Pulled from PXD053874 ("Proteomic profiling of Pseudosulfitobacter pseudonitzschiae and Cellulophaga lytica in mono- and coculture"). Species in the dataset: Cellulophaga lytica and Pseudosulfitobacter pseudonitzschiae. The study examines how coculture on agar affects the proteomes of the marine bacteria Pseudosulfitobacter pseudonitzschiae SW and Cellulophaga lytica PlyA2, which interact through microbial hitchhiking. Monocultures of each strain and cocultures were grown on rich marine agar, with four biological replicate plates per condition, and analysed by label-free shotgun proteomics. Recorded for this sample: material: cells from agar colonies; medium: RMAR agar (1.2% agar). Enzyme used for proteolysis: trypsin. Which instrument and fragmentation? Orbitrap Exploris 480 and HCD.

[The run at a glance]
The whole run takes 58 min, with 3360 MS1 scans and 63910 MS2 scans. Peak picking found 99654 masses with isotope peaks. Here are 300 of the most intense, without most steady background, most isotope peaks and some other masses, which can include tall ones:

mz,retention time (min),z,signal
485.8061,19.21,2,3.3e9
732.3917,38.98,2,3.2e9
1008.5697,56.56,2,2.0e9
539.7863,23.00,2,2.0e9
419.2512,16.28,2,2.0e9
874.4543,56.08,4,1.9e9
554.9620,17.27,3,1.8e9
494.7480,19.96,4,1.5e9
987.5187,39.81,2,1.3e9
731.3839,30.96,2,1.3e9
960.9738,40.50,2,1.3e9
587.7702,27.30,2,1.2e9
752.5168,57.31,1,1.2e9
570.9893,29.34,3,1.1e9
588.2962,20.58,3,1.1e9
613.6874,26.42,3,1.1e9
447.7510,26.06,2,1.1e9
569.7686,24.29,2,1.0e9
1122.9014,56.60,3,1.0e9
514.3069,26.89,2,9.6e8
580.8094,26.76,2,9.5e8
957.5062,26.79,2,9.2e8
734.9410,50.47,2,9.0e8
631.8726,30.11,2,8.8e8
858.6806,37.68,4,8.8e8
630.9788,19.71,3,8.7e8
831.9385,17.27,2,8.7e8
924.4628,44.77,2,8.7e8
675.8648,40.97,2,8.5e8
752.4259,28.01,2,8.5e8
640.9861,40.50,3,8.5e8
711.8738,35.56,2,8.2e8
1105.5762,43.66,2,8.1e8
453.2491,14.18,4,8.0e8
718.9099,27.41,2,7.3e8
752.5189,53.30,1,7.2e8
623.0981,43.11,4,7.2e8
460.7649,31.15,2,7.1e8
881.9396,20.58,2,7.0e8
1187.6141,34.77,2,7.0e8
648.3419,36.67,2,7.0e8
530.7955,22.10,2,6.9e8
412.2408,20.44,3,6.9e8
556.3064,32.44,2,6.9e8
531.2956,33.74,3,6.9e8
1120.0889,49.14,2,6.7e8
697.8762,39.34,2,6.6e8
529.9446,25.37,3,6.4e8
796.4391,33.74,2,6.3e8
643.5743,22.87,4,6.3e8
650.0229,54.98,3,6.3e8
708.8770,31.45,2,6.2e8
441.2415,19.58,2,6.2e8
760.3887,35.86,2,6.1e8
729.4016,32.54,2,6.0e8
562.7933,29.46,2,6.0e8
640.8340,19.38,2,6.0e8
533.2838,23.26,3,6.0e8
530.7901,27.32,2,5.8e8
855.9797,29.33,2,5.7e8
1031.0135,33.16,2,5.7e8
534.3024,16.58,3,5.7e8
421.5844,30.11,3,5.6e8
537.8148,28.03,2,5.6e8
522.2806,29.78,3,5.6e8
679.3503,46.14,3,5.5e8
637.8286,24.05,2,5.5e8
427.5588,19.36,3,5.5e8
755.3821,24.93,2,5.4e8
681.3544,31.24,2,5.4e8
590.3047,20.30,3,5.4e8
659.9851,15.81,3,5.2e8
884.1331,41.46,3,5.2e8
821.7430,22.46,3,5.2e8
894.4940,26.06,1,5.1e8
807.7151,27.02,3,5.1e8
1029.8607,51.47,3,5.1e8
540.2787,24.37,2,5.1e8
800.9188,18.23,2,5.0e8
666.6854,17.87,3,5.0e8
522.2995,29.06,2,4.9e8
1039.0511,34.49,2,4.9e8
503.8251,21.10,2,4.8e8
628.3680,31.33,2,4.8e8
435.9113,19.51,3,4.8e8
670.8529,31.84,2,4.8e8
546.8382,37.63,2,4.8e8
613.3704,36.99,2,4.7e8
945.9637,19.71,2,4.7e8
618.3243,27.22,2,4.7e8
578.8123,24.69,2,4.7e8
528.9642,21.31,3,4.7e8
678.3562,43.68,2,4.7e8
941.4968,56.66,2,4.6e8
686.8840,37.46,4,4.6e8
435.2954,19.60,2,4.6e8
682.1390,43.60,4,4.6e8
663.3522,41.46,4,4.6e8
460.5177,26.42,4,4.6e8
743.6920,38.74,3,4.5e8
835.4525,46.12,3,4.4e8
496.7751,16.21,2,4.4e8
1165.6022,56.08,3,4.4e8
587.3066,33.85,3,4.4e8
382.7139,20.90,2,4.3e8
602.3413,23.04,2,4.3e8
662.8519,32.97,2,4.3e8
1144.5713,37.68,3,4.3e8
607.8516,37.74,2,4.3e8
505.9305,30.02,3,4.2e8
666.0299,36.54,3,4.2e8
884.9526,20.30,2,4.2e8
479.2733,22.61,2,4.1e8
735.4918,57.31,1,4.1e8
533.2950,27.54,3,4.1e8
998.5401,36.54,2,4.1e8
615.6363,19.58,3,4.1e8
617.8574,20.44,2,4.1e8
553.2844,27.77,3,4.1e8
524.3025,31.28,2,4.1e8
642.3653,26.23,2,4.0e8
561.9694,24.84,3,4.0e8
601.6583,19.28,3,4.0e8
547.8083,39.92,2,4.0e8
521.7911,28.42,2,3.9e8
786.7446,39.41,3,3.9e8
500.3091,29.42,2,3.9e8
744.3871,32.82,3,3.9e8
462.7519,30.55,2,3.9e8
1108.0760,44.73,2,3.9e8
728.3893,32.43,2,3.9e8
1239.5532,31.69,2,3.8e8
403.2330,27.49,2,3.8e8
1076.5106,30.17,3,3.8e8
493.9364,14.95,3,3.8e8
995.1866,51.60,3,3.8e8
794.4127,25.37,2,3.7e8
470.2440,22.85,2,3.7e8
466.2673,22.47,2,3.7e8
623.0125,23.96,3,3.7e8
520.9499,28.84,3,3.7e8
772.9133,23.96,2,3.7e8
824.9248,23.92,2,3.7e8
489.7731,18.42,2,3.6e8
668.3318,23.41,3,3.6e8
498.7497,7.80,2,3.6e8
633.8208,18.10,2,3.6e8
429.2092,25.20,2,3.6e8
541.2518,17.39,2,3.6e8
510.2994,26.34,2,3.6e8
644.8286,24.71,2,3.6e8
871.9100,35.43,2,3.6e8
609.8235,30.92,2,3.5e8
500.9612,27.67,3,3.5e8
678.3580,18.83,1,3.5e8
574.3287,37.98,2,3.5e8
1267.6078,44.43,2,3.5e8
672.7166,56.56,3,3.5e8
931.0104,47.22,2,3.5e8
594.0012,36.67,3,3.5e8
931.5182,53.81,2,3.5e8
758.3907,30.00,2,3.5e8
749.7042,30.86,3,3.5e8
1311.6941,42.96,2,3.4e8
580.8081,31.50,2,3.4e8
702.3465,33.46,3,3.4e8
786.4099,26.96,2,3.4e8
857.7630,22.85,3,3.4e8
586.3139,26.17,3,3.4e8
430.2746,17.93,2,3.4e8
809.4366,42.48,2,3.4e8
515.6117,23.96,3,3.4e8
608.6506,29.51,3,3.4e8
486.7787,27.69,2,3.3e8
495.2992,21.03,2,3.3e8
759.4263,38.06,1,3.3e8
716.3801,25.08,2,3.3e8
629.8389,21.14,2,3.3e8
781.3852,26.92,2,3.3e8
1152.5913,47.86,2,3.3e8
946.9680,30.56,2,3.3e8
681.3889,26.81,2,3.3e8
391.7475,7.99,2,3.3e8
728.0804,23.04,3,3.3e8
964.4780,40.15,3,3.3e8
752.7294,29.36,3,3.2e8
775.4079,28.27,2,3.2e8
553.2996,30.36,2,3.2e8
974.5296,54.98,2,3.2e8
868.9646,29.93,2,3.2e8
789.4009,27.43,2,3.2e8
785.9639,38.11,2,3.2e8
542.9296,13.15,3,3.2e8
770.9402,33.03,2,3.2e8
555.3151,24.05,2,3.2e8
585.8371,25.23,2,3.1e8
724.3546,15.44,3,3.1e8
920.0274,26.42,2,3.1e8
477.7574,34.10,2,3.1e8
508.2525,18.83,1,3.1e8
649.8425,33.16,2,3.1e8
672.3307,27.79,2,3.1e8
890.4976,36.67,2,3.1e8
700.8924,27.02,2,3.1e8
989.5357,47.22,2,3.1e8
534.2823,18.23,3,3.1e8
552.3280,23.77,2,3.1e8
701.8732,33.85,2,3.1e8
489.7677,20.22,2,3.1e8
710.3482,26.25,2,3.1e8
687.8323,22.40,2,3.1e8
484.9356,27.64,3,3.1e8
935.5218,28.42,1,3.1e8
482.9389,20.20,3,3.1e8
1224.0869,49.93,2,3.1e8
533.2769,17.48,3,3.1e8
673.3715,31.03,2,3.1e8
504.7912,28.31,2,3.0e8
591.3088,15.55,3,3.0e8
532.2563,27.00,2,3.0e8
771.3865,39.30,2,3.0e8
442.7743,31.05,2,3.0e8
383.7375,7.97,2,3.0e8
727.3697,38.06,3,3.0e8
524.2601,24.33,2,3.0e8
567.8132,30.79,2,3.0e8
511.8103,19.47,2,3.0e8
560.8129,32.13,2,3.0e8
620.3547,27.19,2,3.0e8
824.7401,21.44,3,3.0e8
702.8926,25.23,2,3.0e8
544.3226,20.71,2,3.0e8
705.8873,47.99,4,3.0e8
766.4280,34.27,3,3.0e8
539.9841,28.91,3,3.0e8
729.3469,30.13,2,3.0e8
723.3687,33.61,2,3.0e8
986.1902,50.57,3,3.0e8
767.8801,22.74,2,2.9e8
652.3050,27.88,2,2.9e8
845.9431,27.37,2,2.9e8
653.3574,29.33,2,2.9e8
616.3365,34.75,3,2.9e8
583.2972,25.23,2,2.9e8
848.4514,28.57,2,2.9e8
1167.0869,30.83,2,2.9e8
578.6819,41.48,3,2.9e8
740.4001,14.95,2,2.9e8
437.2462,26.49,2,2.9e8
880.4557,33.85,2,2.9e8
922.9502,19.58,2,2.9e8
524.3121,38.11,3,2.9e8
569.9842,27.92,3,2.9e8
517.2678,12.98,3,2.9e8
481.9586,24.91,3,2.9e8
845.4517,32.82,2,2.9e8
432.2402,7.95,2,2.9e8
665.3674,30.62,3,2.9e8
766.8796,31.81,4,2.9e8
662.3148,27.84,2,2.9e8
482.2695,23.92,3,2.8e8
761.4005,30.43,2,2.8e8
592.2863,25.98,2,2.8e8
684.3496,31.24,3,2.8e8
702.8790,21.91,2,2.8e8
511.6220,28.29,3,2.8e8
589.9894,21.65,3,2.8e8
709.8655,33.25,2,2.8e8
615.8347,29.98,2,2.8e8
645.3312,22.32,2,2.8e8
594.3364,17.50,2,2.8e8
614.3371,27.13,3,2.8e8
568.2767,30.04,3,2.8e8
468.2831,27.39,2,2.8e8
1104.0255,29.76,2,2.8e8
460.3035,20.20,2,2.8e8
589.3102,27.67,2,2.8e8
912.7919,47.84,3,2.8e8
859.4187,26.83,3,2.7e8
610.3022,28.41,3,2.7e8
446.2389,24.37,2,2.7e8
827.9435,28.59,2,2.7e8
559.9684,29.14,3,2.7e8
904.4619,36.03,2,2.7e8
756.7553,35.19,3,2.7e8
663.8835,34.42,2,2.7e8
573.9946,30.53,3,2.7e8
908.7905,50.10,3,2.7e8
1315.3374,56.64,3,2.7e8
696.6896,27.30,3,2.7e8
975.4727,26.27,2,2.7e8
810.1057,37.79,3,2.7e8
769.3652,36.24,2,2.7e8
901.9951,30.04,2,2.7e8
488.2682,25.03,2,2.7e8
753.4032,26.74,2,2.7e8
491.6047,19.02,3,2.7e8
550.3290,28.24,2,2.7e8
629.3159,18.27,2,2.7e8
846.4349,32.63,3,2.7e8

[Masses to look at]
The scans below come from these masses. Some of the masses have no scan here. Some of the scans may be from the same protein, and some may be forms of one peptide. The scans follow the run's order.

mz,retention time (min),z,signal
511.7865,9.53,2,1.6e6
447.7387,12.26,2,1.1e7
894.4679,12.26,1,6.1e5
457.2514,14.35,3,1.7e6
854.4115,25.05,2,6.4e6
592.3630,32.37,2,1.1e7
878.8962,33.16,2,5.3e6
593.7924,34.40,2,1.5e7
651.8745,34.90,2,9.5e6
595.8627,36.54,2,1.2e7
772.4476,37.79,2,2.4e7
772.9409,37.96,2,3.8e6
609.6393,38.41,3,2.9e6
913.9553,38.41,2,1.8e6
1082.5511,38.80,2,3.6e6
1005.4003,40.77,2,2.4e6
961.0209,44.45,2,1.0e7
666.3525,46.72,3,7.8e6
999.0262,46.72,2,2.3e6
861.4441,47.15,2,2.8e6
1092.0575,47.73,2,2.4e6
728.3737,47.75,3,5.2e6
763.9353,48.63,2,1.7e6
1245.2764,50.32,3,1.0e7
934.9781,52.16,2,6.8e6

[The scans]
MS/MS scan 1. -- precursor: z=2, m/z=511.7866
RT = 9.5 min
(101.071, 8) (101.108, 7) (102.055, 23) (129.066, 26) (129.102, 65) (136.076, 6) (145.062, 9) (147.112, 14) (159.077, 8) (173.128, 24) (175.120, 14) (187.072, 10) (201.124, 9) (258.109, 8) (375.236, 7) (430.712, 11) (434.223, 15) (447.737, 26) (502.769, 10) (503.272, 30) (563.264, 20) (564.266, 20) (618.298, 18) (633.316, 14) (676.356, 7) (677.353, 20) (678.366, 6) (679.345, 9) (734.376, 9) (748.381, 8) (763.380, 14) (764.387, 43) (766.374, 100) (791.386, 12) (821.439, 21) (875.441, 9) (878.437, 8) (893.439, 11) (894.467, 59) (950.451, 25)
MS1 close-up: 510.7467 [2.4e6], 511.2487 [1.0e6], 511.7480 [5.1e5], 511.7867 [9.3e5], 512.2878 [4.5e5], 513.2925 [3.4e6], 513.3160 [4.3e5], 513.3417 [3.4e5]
Ion assignments:
101.108	a1
102.055	imm(E)
175.120	y1
447.737	y7(2+)
503.272	parent-NH3(2+)
679.345	y5
766.374	y6
894.467	y7
Best hit: KKSDEFIR, probability 0.80
Source protein: START-like domain-containing protein (Celly_3183, F0REI5), if the peptide is right
Likely also present: AGESIESAEK (2+), giving b2 129.066, y1 147.112, b3 258.109, y4 434.223, y5 563.264, y6 676.356, y7 763.380

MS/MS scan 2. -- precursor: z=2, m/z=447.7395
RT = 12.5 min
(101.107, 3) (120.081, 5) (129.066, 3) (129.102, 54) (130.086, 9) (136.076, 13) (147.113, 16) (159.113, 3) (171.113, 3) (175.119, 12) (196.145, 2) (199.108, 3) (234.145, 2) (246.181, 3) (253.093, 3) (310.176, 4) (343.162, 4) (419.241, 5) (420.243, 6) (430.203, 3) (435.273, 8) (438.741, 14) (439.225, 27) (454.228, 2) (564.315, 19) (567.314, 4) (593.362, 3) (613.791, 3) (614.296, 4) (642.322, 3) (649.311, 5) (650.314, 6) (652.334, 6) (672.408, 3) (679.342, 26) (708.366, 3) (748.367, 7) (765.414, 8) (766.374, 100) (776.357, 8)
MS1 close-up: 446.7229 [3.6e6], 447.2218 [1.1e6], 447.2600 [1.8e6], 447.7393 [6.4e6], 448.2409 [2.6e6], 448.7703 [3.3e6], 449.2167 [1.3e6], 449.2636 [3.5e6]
Ion assignments:
101.107	a1
120.081	imm(F)
175.119	y1
199.108	b2-NH3
435.273	y3
439.225	parent-NH3(2+)
564.315	y4
679.342	y5
748.367	y6-H2O
766.374	y6
Best hit: KSDEFIR, probability 0.99
Source protein: START-like domain-containing protein (Celly_3183, F0REI5)

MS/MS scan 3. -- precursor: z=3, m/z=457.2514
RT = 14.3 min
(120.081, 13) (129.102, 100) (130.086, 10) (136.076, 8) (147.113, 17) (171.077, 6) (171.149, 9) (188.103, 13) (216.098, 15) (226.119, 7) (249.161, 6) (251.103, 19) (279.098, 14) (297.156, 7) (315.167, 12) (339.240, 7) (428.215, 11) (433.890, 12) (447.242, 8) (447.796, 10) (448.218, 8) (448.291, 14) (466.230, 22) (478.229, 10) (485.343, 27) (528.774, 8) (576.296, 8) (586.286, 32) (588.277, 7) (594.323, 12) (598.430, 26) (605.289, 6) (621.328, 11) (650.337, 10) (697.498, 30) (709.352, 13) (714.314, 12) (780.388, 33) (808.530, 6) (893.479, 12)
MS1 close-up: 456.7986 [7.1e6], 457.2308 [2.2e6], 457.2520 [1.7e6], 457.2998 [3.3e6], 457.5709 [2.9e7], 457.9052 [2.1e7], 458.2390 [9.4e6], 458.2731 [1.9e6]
Ion assignments: -
Best hit: none found
Seems to contain ions of: AKDYIADKGFDK (3+), giving y1 147.113, b3 315.167, y4 466.230, b4 478.229, y5 594.323, y6 709.352, y7 780.388, y8 893.479

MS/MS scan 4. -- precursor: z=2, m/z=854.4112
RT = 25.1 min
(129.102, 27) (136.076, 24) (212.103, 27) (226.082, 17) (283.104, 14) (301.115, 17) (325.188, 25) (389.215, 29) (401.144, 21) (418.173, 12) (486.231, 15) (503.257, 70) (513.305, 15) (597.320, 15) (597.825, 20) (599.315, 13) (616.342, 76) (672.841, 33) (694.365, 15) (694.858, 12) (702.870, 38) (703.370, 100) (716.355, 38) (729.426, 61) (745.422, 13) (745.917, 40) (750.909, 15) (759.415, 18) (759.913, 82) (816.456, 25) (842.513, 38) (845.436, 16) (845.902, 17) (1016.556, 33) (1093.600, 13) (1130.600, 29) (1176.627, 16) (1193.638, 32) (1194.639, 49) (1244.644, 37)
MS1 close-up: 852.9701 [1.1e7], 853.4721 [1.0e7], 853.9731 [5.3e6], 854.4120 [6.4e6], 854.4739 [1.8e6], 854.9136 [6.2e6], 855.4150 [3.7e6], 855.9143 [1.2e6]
Ion assignments:
129.102	y1-H2O
136.076	imm(Y)
226.082	b2-H2O
283.104	b3-H2O
301.115	b3
389.215	y3
486.231	y4-NH3
503.257	y4
599.315	y5-NH3
616.342	y5
729.426	y6
842.513	y7
845.902	parent-NH3(2+)
1016.556	y8
1130.600	y9
1244.644	y10
Best hit: ENGYNNC[+71.0371]LLLNNQK, probability 0.90
Source protein: branched-chain-amino-acid transaminase (Celly_3182, F0REI4)

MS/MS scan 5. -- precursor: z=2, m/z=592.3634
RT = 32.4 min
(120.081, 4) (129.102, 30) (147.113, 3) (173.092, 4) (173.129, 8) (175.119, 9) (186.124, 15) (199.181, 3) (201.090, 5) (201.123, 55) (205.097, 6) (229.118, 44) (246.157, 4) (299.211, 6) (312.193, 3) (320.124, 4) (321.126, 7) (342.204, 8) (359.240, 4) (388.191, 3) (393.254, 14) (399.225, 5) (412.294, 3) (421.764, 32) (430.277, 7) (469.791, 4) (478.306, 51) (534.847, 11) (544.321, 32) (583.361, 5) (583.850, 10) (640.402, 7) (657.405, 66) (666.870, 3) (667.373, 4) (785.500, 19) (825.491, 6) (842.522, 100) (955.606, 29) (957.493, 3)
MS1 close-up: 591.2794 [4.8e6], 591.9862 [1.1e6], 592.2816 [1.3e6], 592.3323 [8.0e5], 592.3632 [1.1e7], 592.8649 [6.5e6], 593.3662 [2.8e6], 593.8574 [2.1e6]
Ion assignments:
175.119	y1
186.124	internal GK
201.123	a2
229.118	b2
246.157	y2
312.193	b6-NH3(2+)
342.204	b3
359.240	y3
393.254	y7(2+)
399.225	b4
412.294	internal LLGK
421.764	y8(2+)
430.277	y4
469.791	b9(2+)
478.306	y9(2+)
534.847	y10(2+)
544.321	y5
583.361	parent-H2O(2+)
583.850	parent-NH3(2+)
640.402	b6
657.405	y6
785.500	y7
825.491	b8
842.522	y8
955.606	y9
Best hit: DLLGKLNAIAR, probability 0.99
Source protein: branched-chain-amino-acid transaminase (Celly_3182, F0REI4)

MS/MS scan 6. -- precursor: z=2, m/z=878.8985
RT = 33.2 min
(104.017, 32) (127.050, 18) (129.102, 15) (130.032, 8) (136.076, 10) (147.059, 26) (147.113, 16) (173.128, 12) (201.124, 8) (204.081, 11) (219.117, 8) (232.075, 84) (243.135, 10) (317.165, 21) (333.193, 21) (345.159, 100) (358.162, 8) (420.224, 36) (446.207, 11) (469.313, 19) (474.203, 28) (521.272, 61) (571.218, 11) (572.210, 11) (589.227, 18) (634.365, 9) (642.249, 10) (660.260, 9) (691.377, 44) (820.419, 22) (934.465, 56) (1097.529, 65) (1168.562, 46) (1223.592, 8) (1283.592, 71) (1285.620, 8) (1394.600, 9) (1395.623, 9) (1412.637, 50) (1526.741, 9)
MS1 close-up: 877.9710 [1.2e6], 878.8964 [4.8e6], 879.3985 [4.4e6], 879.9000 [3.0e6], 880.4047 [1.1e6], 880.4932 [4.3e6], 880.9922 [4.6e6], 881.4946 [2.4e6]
Ion assignments:
129.102	y1-H2O
136.076	imm(Y)
147.059	a1
147.113	y1
204.081	a2
232.075	b2
243.135	internal LE
317.165	a3
333.193	y2
345.159	b3
358.162	internal LED
420.224	y3
446.207	a4
474.203	b4
521.272	y4
571.218	b5-H2O
589.227	b5
642.249	b6-H2O
660.260	b6
691.377	y6
820.419	y7
934.465	y8
1097.529	y9
1168.562	y10
1283.592	y11
1395.623	y12-NH3
1412.637	y12
Best hit: C[+71.0371]GLEDAYNEGITSWK, probability 0.90
Source protein: DUF3109 family protein (Celly_1675, F0RAU3)

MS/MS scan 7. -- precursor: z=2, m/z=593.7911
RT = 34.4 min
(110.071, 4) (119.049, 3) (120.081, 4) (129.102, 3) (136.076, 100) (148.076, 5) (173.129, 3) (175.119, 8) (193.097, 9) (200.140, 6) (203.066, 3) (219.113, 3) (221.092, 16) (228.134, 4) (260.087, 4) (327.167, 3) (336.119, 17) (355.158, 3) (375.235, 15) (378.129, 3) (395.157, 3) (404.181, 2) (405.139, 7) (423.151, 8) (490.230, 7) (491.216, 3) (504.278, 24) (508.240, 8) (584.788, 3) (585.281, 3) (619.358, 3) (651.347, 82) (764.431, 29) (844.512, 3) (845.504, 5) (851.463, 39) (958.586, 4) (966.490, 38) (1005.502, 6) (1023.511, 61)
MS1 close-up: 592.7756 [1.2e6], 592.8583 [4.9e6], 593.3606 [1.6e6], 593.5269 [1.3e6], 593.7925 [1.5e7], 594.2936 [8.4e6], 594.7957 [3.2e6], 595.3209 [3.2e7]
Ion assignments:
120.081	imm(F)
136.076	imm(Y)
175.119	y1
193.097	a2
203.066	internal DS
221.092	b2
260.087	internal GDS
336.119	b3
375.235	y3
395.157	a4
405.139	b4-H2O
423.151	b4
504.278	y4
584.788	parent-H2O(2+)
585.281	parent-NH3(2+)
651.347	y5
764.431	y6
851.463	y7
966.490	y8
1005.502	y9-H2O
1023.511	y9
Best hit: YGDSLFESLR, probability 0.99
Source protein: branched-chain-amino-acid transaminase (Celly_3182, F0REI4)

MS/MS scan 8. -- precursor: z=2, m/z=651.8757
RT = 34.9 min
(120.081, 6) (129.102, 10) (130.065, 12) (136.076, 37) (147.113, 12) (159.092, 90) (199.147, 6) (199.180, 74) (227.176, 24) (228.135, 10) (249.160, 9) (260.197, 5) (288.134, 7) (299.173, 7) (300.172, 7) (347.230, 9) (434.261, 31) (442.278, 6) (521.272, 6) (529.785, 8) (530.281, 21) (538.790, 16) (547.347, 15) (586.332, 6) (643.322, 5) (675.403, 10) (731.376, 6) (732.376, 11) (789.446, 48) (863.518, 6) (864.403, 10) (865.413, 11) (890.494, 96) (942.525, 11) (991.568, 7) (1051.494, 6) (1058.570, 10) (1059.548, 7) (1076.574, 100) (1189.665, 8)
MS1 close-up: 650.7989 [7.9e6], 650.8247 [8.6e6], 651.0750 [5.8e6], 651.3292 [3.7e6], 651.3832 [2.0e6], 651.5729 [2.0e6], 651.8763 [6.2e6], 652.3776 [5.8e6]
Ion assignments:
129.102	y1-H2O
147.113	y1
159.092	imm(W)
199.180	a2
227.176	b2
260.197	y2
288.134	internal WT
300.172	internal LW
347.230	y3
434.261	y4
529.785	y9-H2O(2+)
530.281	y9-NH3(2+)
538.790	y9(2+)
547.347	y5
586.332	y10-H2O(2+)
675.403	y6
789.446	y7
890.494	y8
1058.570	y9-H2O
1059.548	y9-NH3
1076.574	y9
1189.665	y10
Best hit: LLWTNQISSLK, probability 0.99
Source protein: START-like domain-containing protein (Celly_3183, F0REI5)

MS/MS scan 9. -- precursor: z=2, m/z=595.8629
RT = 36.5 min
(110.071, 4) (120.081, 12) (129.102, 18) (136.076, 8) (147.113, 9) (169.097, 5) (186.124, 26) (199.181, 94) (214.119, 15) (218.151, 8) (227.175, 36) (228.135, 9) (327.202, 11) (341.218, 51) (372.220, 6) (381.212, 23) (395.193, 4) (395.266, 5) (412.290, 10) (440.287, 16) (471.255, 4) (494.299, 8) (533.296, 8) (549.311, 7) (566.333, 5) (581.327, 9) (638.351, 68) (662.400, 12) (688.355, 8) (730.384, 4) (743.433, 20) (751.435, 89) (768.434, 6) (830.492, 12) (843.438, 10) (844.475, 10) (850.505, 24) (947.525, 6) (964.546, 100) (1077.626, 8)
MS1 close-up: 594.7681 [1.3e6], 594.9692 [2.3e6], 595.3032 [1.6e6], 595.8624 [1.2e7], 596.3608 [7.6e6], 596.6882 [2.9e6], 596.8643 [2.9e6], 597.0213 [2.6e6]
Ion assignments:
129.102	y1-H2O
136.076	imm(Y)
147.113	y1
186.124	internal NV-CO
199.181	a2
214.119	internal NV
218.151	y2
227.175	b2
228.135	internal IN
327.202	internal INV
341.218	b3
381.212	y3
412.290	a4
440.287	b4
494.299	y4
581.327	y5
638.351	y6
751.435	y7
850.505	y8
947.525	y9-NH3
964.546	y9
1077.626	y10
Best hit: LINVLGSIYAK, probability 0.99
Source protein: branched-chain-amino-acid transaminase (Celly_3182, F0REI4)
Likely also present: IGHLQLPAITPILGSEK (3+), giving y5 533.296, b5 549.311, b6 662.400, y7 743.433, b8 830.492, y8 844.475

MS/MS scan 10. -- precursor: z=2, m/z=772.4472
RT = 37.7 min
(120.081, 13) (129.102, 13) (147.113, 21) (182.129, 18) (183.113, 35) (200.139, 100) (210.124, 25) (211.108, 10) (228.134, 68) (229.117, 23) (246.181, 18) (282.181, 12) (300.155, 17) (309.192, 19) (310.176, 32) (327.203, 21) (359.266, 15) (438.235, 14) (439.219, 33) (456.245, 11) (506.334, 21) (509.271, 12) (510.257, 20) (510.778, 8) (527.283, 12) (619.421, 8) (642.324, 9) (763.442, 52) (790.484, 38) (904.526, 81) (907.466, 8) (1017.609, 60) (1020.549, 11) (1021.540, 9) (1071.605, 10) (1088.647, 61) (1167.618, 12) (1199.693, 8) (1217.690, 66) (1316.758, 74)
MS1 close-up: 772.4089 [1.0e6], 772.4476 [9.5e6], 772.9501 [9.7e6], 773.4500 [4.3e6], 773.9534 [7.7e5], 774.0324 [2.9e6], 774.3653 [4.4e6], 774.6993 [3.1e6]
Ion assignments:
120.081	imm(F)
129.102	y1-H2O
147.113	y1
200.139	a2
210.124	b2-H2O
211.108	b2-NH3
228.134	b2
229.117	internal VE
246.181	y2
300.155	internal VEA
309.192	b3-H2O
310.176	b3-NH3
327.203	b3
359.266	y3
438.235	b4-H2O
439.219	b4-NH3
456.245	b4
506.334	y4
509.271	b5-H2O
510.257	b5-NH3
527.283	b5
619.421	y5
763.442	parent-H2O(2+)
790.484	y7
904.526	y8
907.466	b9-H2O
1017.609	y9
1020.549	b10-H2O
1021.540	b10-NH3
1088.647	y10
1167.618	b11-H2O
1217.690	y11
1316.758	y12
Best hit: QVVEALNGNLFLVK, probability 0.99
Source protein: branched-chain-amino-acid transaminase (Celly_3182, F0REI4)

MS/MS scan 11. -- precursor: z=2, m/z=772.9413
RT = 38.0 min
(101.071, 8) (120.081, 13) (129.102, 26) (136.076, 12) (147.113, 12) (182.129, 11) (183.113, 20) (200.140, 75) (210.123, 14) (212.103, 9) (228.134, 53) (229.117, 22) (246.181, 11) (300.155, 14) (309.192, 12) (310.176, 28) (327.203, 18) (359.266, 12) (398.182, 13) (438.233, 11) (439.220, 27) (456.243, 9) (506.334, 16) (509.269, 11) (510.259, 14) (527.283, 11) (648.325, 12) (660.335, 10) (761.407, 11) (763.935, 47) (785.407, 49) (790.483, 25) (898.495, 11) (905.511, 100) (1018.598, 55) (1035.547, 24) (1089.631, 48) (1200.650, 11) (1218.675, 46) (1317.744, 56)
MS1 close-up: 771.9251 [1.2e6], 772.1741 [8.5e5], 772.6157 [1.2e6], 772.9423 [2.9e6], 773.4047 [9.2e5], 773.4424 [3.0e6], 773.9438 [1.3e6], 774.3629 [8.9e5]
Relative to scan 10, this peptide measures about 0.99 Da heavier. Shared peaks include scan 10's b3, b4, b5, y1, y2, y3, y4 and y7. Moved by the same mass: that scan's y8 to 905.511, y9 to 1018.598, y10 to 1089.631, y11 to 1218.675, y12 to 1317.744.
Ion assignments:
101.071	a1
120.081	imm(F)
129.102	y1-H2O
147.113	y1
200.140	a2
210.123	b2-H2O
228.134	b2
229.117	internal VE
246.181	y2
300.155	internal VEA
309.192	b3-H2O
310.176	b3-NH3
327.203	b3
359.266	y3
438.233	b4-H2O
439.220	b4-NH3
456.243	b4
506.334	y4
509.269	b5-H2O
510.259	b5-NH3
527.283	b5
763.935	parent-H2O(2+)
790.483	y7
905.511	y8
1018.598	y9
1089.631	y10
1218.675	y11
1317.744	y12
Best hit: QVVEALN[Deamidated]GNLFLVK, probability 0.99
Source protein: branched-chain-amino-acid transaminase (Celly_3182, F0REI4)

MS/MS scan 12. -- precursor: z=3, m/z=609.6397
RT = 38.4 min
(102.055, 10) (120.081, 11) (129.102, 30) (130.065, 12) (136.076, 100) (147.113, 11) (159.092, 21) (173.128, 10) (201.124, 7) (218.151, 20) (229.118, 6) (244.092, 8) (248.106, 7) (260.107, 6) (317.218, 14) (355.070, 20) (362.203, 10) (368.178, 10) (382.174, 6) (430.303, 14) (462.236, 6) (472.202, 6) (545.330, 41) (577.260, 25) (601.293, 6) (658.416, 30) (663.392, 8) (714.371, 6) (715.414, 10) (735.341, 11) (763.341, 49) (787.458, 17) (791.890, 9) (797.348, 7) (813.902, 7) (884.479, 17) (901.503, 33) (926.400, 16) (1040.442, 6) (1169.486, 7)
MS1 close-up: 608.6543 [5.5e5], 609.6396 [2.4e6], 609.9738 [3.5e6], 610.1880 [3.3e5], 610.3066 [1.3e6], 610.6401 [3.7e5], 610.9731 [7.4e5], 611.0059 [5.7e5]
Ion assignments:
102.055	imm(E)
120.081	imm(F)
129.102	y1-H2O
136.076	imm(Y)
147.113	y1
159.092	imm(W)
201.124	y2-NH3
218.151	y2
229.118	internal LD
244.092	internal NE
317.218	y3
382.174	b6(2+)
430.303	y4
462.236	b4
472.202	internal NELD
545.330	y5
577.260	b5
658.416	y6
735.341	a6
763.341	b6
787.458	y7
884.479	y8-NH3
901.503	y8
926.400	b7
1040.442	b8
1169.486	b9
Best hit: KFGEDWYNELDLVAK, probability 0.99
Source protein: DUF3109 family protein (Celly_1675, F0RAU3)

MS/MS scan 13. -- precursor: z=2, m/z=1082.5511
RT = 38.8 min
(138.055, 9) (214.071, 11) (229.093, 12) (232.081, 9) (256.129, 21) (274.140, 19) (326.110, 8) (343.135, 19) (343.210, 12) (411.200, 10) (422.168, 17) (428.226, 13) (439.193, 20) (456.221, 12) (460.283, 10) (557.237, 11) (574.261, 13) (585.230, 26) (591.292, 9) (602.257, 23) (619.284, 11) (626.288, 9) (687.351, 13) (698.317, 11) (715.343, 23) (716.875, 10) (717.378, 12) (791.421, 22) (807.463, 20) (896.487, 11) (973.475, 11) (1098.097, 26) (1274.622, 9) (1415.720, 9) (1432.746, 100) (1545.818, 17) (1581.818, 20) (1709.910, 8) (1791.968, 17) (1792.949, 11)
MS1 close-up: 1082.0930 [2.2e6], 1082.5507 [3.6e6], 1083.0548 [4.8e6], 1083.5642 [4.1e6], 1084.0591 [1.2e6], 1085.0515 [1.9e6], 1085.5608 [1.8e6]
Ion assignments:
229.093	b2
326.110	b4-NH3
343.135	b4
428.226	a5
439.193	b5-NH3
456.221	b5
591.292	a6
602.257	b6-NH3
619.284	b6
626.288	internal PNSNNV
715.343	b7-NH3
716.875	y13(2+)
717.378	y13(2+) 13C
807.463	y7
1415.720	y13-NH3
1432.746	y13
1545.818	y14
Best hit: NNGGLYLPNSNNVSFIIEAK, probability 0.90
Source protein: branched-chain-amino-acid transaminase (Celly_3182, F0REI4)

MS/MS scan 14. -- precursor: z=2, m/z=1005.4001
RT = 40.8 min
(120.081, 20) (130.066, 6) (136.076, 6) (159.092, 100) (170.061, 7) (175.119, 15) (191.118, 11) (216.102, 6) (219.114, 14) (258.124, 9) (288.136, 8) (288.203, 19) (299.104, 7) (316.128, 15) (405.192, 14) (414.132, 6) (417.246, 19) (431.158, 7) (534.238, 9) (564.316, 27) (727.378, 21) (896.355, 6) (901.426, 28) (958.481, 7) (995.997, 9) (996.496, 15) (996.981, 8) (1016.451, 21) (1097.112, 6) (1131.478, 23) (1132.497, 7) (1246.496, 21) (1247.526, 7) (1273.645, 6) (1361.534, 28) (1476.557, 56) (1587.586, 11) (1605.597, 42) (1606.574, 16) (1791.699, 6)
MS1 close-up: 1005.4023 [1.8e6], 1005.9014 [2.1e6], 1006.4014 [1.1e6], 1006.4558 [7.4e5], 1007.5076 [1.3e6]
Ion assignments:
120.081	imm(F)
136.076	imm(Y)
159.092	imm(W)
175.119	y1
191.118	a2
219.114	b2
258.124	internal AW
288.136	internal WE-CO
288.203	y2
316.128	internal WE
405.192	b3
417.246	y3
431.158	internal WED
534.238	b4
564.316	y4
727.378	y5
901.426	y6
1016.451	y7
1131.478	y8
1246.496	y9
1361.534	y10
1476.557	y11
1587.586	y12-H2O
1605.597	y12
Best hit: FAWEDDDDDC[+71.0371]YFELR, probability 0.90
Source protein: START-like domain-containing protein (Celly_3183, F0REI5)

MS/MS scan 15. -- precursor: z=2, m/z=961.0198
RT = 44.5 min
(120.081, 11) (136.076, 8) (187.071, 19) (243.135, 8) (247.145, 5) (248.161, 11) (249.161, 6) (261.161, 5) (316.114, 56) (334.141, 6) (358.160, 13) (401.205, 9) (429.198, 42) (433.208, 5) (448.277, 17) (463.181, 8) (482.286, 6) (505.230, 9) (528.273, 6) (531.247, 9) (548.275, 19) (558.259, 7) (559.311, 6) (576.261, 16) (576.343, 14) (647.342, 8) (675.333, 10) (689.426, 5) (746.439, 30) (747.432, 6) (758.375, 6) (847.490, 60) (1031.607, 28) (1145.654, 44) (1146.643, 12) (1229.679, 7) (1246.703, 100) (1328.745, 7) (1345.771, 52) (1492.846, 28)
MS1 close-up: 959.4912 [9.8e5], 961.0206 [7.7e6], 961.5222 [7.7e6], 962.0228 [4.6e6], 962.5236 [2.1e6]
Ion assignments:
120.081	imm(F)
187.071	b2
243.135	internal EL
247.145	internal FV
248.161	y2
261.161	internal LF
316.114	b3
358.160	internal DEL
401.205	a4
429.198	b4
448.277	y4
505.230	internal DELF
548.275	a5
558.259	b5-H2O
559.311	y5-NH3
576.261	b5
647.342	a6
675.333	b6
689.426	y6
746.439	y7
758.375	b7-H2O
847.490	y8
1031.607	y10
1145.654	y11
1229.679	y12-NH3
1246.703	y12
1328.745	y13-NH3
1345.771	y13
1492.846	y14
Best hit: ADELFVTNAITGIQSITK, probability 0.99
Source protein: branched-chain-amino-acid transaminase (Celly_3182, F0REI4)

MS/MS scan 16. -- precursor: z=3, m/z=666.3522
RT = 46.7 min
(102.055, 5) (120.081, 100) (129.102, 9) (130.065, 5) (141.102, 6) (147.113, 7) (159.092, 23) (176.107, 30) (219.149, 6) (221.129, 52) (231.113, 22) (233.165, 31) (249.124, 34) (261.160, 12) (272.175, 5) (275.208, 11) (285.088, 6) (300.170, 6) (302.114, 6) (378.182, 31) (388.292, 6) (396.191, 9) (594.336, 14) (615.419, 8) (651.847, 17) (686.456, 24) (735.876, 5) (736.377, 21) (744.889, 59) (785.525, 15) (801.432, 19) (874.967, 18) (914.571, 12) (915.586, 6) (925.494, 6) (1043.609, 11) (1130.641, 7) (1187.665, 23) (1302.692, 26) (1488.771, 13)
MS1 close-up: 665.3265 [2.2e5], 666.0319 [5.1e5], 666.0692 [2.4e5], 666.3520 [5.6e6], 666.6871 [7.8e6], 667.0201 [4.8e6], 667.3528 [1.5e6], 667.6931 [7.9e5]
Ion assignments:
102.055	imm(E)
120.081	imm(F)
129.102	y1-H2O
147.113	y1
159.092	imm(W)
221.129	a2
231.113	b2-H2O
233.165	internal FI-CO
249.124	b2
261.160	internal FI
272.175	internal IW-CO
275.208	y2
300.170	internal IW
302.114	internal WD
378.182	b3-H2O
388.292	y3
396.191	b3
594.336	y11(2+)
615.419	y5
651.847	y12(2+)
686.456	y6
735.876	y13-H2O(2+)
736.377	y13-NH3(2+)
744.889	y13(2+)
785.525	y7
801.432	y14(2+)
874.967	y15(2+)
914.571	y8
925.494	y16(2+)
1043.609	y9
1130.641	y10
1187.665	y11
1302.692	y12
1488.771	y13
Best hit: FTFIWDGSEEVANLLKK, probability 0.99
Source protein: START-like domain-containing protein (Celly_3183, F0REI5)

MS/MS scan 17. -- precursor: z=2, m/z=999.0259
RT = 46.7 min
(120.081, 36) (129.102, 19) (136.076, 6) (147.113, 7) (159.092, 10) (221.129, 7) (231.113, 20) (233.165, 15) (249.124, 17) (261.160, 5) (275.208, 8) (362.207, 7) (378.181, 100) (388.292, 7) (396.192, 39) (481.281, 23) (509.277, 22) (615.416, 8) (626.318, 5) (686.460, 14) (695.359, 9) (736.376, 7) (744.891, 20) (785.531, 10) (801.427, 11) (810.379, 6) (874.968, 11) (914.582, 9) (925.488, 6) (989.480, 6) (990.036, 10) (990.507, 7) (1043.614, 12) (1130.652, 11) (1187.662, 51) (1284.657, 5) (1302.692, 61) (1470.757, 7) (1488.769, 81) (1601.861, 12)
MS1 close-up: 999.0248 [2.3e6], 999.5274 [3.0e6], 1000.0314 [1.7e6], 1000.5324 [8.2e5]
Same neutral mass as scan 16, in a different charge state and at about the same time. Recurring here: scan 16's y10, y11, y12, y13, y13(2+), y14(2+), y15(2+) and y16(2+).
Ion assignments:
120.081	imm(F)
129.102	y1-H2O
147.113	y1
159.092	imm(W)
221.129	a2
231.113	b2-H2O
233.165	internal FI-CO
249.124	b2
261.160	internal FI
275.208	y2
362.207	internal TFI
378.181	b3-H2O
388.292	y3
396.192	b3
481.281	a4
509.277	b4
615.416	y5
686.460	y6
695.359	b5
736.376	y13-NH3(2+)
744.891	y13(2+)
785.531	y7
801.427	y14(2+)
810.379	b6
874.968	y15(2+)
914.582	y8
925.488	y16(2+)
990.507	parent-NH3(2+)
1043.614	y9
1130.652	y10
1187.662	y11
1302.692	y12
1470.757	y13-H2O
1488.769	y13
1601.861	y14
Best hit: FTFIWDGSEEVANLLKK, probability 0.99
Source protein: START-like domain-containing protein (Celly_3183, F0REI5)

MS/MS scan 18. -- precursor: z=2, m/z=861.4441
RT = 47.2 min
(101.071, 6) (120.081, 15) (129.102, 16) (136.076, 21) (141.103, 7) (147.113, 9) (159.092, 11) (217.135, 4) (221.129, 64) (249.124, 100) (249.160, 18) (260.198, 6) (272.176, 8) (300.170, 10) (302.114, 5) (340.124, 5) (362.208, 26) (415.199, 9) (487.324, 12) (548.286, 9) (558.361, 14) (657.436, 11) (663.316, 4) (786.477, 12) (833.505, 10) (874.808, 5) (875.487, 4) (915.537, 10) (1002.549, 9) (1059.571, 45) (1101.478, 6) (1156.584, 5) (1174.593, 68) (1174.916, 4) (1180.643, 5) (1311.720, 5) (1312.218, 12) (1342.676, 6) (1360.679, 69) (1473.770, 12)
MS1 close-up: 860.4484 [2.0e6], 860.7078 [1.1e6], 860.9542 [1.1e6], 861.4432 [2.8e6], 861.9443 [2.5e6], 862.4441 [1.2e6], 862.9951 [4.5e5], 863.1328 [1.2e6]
Ion assignments:
120.081	imm(F)
129.102	y1-H2O
147.113	y1
159.092	imm(W)
221.129	a2
249.124	b2
260.198	y2
272.176	internal IW-CO
300.170	internal IW
302.114	internal WD
362.208	b3
415.199	internal IWD
487.324	y4
548.286	b4
558.361	y5
657.436	y6
663.316	b5
786.477	y7
1002.549	y9
1059.571	y10
1156.584	y11-H2O
1174.593	y11
1342.676	y12-H2O
1360.679	y12
1473.770	y13
Best hit: TFIWDGSEEVANLLK, probability 0.99
Source protein: START-like domain-containing protein (Celly_3183, F0REI5)

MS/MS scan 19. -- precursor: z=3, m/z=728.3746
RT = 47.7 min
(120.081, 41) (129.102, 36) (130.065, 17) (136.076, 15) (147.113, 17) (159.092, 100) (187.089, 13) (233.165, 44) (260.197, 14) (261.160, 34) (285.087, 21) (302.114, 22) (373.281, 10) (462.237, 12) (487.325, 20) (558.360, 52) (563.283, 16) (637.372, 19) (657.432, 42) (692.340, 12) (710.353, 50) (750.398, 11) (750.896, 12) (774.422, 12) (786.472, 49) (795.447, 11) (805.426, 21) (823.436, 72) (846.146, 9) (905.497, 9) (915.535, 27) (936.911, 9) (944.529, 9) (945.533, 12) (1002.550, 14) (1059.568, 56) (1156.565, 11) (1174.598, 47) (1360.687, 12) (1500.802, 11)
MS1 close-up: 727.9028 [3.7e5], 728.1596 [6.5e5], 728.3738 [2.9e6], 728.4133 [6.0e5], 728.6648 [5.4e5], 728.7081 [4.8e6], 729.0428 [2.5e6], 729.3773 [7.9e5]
Compared with scan 18, this peptide measures about 461.23 Da heavier. Recurring here: scan 18's y4, y5, y6, y7, y9, y10, y11 and y12. Shifted by that mass: scan 18's b2 to 710.353 (b6 here), b3 to 823.436 (b7 here).
Ion assignments:
120.081	imm(F)
129.102	y1-H2O
147.113	y1
159.092	imm(W)
233.165	internal FI-CO
260.197	y2
261.160	internal FI
302.114	internal WD
373.281	y3
462.237	b4
487.325	y4
558.360	y5
563.283	b5
657.432	y6
692.340	b6-H2O
710.353	b6
786.472	y7
805.426	b7-H2O
823.436	b7
1002.550	y9
1059.568	y10
1174.598	y11
1360.687	y12
Best hit: GEKFTFIWDGSEEVANLLK, probability 0.99
Source protein: START-like domain-containing protein (Celly_3183, F0REI5)

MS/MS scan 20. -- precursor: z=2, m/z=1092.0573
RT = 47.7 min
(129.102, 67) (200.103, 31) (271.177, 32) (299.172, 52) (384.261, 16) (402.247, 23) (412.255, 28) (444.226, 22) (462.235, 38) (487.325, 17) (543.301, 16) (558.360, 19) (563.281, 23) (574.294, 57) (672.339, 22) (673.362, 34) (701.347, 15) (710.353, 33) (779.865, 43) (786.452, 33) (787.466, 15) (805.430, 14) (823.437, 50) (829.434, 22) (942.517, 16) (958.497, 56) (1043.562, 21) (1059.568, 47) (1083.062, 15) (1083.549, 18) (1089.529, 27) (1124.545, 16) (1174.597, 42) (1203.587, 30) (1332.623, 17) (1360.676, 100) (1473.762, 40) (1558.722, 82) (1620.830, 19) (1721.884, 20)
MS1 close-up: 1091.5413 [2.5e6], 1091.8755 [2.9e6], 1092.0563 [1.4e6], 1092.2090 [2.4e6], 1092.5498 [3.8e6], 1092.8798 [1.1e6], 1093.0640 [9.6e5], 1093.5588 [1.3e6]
Same neutral mass as scan 19, in a different charge state and at about the same time. The peaks in common include scan 19's b5, b6, b7, y4, y5, y10, y11 and y12.
Ion assignments:
129.102	y1-H2O
299.172	internal ANL
412.255	internal ANLL
444.226	b4-H2O
462.235	b4
487.325	y4
558.360	y5
563.281	b5
710.353	b6
805.430	b7-H2O
823.437	b7
1059.568	y10
1083.062	parent-H2O(2+)
1083.549	parent-NH3(2+)
1124.545	b9
1174.597	y11
1360.676	y12
1473.762	y13
1620.830	y14
1721.884	y15
Best hit: GEKFTFIWDGSEEVANLLK, probability 0.90
Source protein: START-like domain-containing protein (Celly_3183, F0REI5)

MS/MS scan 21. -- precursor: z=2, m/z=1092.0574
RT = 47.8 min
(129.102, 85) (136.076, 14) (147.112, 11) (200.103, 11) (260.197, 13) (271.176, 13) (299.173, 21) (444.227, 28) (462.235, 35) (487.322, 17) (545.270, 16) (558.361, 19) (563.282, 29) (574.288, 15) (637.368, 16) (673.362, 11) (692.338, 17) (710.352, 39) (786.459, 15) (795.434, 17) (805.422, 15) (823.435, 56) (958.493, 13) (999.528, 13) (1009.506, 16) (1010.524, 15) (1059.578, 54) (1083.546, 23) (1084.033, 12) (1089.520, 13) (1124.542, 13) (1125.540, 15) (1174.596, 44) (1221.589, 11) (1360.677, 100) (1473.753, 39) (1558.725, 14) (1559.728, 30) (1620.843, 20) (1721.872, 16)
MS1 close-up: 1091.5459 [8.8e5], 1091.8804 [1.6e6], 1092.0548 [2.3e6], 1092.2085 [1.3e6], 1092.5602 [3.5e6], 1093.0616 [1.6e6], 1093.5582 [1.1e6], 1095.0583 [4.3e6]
Same precursor as scan 20 and at about the same time. Shared peaks include scan 20's y4, y5, y10, y11, y12, y13, y14 and y15.
Ion assignments:
129.102	y1-H2O
147.112	y1
260.197	y2
299.173	internal ANL
444.227	b4-H2O
462.235	b4
487.322	y4
545.270	b5-H2O
558.361	y5
563.282	b5
692.338	b6-H2O
710.352	b6
805.422	b7-H2O
823.435	b7
1009.506	b8
1059.578	y10
1083.546	parent-NH3(2+)
1124.542	b9
1125.540	b9 13C
1174.596	y11
1360.677	y12
1473.753	y13
1620.843	y14
1721.872	y15
Best hit: GEKFTFIWDGSEEVANLLK, probability 0.99
Source protein: START-like domain-containing protein (Celly_3183, F0REI5)

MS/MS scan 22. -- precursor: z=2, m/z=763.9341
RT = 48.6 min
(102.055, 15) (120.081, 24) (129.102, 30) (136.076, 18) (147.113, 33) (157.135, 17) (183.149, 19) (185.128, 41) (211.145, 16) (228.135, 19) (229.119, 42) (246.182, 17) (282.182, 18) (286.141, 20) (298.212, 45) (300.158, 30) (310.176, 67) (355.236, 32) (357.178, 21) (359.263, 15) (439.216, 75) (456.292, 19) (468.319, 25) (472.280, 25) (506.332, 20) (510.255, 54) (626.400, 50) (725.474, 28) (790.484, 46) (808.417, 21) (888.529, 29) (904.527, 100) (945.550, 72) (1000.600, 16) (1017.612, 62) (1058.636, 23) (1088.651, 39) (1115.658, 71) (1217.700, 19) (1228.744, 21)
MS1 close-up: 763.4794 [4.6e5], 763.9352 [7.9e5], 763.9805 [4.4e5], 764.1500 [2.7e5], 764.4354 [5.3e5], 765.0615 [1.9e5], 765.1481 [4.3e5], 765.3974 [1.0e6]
Against scan 10, the neutral mass is about 17.03 Da lighter. Recurring here: scan 10's y2, y3, y4, y7, y8, y9, y10 and y11. Moved by the same mass: that scan's b3 to 310.176, b4 to 439.216, b5 to 510.255.
Ion assignments:
102.055	imm(E)
120.081	imm(F)
129.102	y1-H2O
147.113	y1
228.135	internal LN
229.119	internal VE
246.182	y2
282.182	a3
300.158	internal VEA
310.176	b3
359.263	y3
439.216	b4
506.332	y4
510.255	b5
790.484	y7
904.527	y8
1000.600	y9-NH3
1017.612	y9
1088.651	y10
1217.700	y11
Best hit: [Gln->pyro-Glu]-QVVEALNGNLFLVK, probability 0.99
Source protein: branched-chain-amino-acid transaminase (Celly_3182, F0REI4)
Likely also present: IAIIGLGYVGLPLAR (2+), giving b2 185.128, b3 298.212, y4 456.292, b5 468.319, y6 626.400, y8 888.529, y9 945.550, y10 1058.636, y11 1115.658, y12 1228.744

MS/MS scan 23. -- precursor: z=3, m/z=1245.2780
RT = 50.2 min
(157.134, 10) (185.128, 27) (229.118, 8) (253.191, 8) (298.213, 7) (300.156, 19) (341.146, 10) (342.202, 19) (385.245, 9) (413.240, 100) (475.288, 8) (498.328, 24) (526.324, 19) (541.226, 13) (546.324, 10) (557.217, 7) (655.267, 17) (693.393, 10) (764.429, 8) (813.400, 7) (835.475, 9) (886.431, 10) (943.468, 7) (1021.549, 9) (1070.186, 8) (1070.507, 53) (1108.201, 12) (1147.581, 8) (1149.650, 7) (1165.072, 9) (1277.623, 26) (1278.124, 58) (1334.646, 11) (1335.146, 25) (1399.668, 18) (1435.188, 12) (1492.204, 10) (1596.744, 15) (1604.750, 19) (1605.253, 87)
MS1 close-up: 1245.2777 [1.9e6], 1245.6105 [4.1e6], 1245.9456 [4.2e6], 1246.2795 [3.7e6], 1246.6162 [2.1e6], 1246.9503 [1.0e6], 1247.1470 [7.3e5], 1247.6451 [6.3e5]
Ion assignments: -
Best hit: unassigned

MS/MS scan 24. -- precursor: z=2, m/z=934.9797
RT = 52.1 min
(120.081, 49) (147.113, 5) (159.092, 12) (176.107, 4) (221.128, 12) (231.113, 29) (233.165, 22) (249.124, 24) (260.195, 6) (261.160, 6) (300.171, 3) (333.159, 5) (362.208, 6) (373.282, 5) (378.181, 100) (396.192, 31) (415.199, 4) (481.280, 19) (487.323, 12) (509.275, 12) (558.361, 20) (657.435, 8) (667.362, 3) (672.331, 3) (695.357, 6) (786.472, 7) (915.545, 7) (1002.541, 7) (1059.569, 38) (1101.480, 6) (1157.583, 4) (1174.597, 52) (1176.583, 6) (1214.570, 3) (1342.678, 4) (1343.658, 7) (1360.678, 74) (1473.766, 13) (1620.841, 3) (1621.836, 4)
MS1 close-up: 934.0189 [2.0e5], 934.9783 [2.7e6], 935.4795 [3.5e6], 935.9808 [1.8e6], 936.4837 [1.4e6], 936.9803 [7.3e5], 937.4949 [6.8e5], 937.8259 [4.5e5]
Against scan 16, the neutral mass is about 128.09 Da lighter. Shared peaks include that scan's b2, b3 and y1. Shifted by that mass: that scan's y3 to 260.195 (y2 here), y5 to 487.323 (y4 here), y6 to 558.361 (y5 here), y7 to 657.435 (y6 here), y8 to 786.472 (y7 here).
Ion assignments:
120.081	imm(F)
147.113	y1
159.092	imm(W)
221.128	a2
231.113	b2-H2O
233.165	internal FI-CO
249.124	b2
260.195	y2
261.160	internal FI
300.171	internal IW
362.208	internal TFI
373.282	y3
378.181	b3-H2O
396.192	b3
415.199	internal IWD
481.280	a4
487.323	y4
509.275	b4
558.361	y5
657.435	y6
667.362	a5
672.331	y12-NH3(2+)
695.357	b5
786.472	y7
1002.541	y9
1059.569	y10
1157.583	y11-NH3
1174.597	y11
1342.678	y12-H2O
1343.658	y12-NH3
1360.678	y12
1473.766	y13
1620.841	y14
1621.836	y14 13C
Best hit: FTFIWDGSEEVANLLK, probability 0.99
Source protein: START-like domain-containing protein (Celly_3183, F0REI5)

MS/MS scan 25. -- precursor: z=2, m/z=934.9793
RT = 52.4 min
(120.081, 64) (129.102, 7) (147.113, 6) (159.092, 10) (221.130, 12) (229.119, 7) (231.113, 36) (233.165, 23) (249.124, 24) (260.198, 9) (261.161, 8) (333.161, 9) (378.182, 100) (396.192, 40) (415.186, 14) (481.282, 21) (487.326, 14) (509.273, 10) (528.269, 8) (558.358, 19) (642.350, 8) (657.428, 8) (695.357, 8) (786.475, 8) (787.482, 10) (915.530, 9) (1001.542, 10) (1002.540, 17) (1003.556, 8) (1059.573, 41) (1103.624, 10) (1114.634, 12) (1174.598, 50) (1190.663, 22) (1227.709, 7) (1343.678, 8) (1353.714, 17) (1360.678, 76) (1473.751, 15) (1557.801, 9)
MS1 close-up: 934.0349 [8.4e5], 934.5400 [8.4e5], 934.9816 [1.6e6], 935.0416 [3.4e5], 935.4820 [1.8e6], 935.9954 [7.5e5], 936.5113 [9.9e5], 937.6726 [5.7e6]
Same precursor as scan 24 and at about the same time. The peaks in common include that scan's y5, y6, y7, y9, y10, y11, y12 and y13.
Ion assignments:
120.081	imm(F)
129.102	y1-H2O
147.113	y1
159.092	imm(W)
221.130	a2
229.119	internal EV
231.113	b2-H2O
233.165	internal FI-CO
249.124	b2
260.198	y2
261.161	internal FI
378.182	b3-H2O
396.192	b3
481.282	a4
487.326	y4
509.273	b4
558.358	y5
657.428	y6
695.357	b5
786.475	y7
915.530	y8
1002.540	y9
1059.573	y10
1174.598	y11
1360.678	y12
1473.751	y13
Best hit: FTFIWDGSEEVANLLK, probability 0.99
Source protein: START-like domain-containing protein (Celly_3183, F0REI5)

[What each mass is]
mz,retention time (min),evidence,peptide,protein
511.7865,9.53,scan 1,KKSDEFIR (uncertain),"START-like domain-containing protein (F0REI5), if the peptide is right"
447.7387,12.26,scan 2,KSDEFIR,START-like domain-containing protein (F0REI5)
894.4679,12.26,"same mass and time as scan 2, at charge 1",KSDEFIR,START-like domain-containing protein (F0REI5)
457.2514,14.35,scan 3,unknown,-
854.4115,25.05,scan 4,ENGYNNC[+71.0371]LLLNNQK,branched-chain-amino-acid transaminase (F0REI4)
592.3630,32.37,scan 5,DLLGKLNAIAR,branched-chain-amino-acid transaminase (F0REI4)
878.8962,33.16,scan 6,C[+71.0371]GLEDAYNEGITSWK,DUF3109 family protein (F0RAU3)
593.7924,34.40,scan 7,YGDSLFESLR,branched-chain-amino-acid transaminase (F0REI4)
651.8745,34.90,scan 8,LLWTNQISSLK,START-like domain-containing protein (F0REI5)
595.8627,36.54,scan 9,LINVLGSIYAK,branched-chain-amino-acid transaminase (F0REI4)
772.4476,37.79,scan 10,QVVEALNGNLFLVK,branched-chain-amino-acid transaminase (F0REI4)
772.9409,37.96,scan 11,QVVEALN[Deamidated]GNLFLVK,branched-chain-amino-acid transaminase (F0REI4)
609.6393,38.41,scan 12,KFGEDWYNELDLVAK,DUF3109 family protein (F0RAU3)
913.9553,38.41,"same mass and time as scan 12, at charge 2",KFGEDWYNELDLVAK,DUF3109 family protein (F0RAU3)
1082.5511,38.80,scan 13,NNGGLYLPNSNNVSFIIEAK,branched-chain-amino-acid transaminase (F0REI4)
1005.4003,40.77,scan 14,FAWEDDDDDC[+71.0371]YFELR,START-like domain-containing protein (F0REI5)
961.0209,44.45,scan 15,ADELFVTNAITGIQSITK,branched-chain-amino-acid transaminase (F0REI4)
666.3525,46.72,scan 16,FTFIWDGSEEVANLLKK,START-like domain-containing protein (F0REI5)
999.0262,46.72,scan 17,FTFIWDGSEEVANLLKK,START-like domain-containing protein (F0REI5)
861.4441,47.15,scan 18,TFIWDGSEEVANLLK,START-like domain-containing protein (F0REI5)
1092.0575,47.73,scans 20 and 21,GEKFTFIWDGSEEVANLLK,START-like domain-containing protein (F0REI5)
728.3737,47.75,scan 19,GEKFTFIWDGSEEVANLLK,START-like domain-containing protein (F0REI5)
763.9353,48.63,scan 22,[Gln->pyro-Glu]-QVVEALNGNLFLVK,branched-chain-amino-acid transaminase (F0REI4)
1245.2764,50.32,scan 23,unknown,-
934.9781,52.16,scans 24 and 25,FTFIWDGSEEVANLLK,START-like domain-containing protein (F0REI5)

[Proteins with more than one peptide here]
- Scans 2, 8, 14, 16, 17, 18, 19, 20, 21, 24 and 25: 7 peptides of START-like domain-containing protein (Celly_3183, F0REI5). These scans cover residues 42-83 and 111-121 of its 127 residues. Scan 1 may belong here too.
- Scans 4, 5, 7, 9, 10, 11, 13, 15 and 22: 7 peptides of branched-chain-amino-acid transaminase (Celly_3182, F0REI4). These scans cover residues 25-34, 97-116, 154-192, 239-256 and 269-279 of its 281 residues.
- Scans 6 and 12: 2 peptides of DUF3109 family protein (Celly_1675, F0RAU3). These scans cover residues 110-124 and 178-192 of its 202 residues.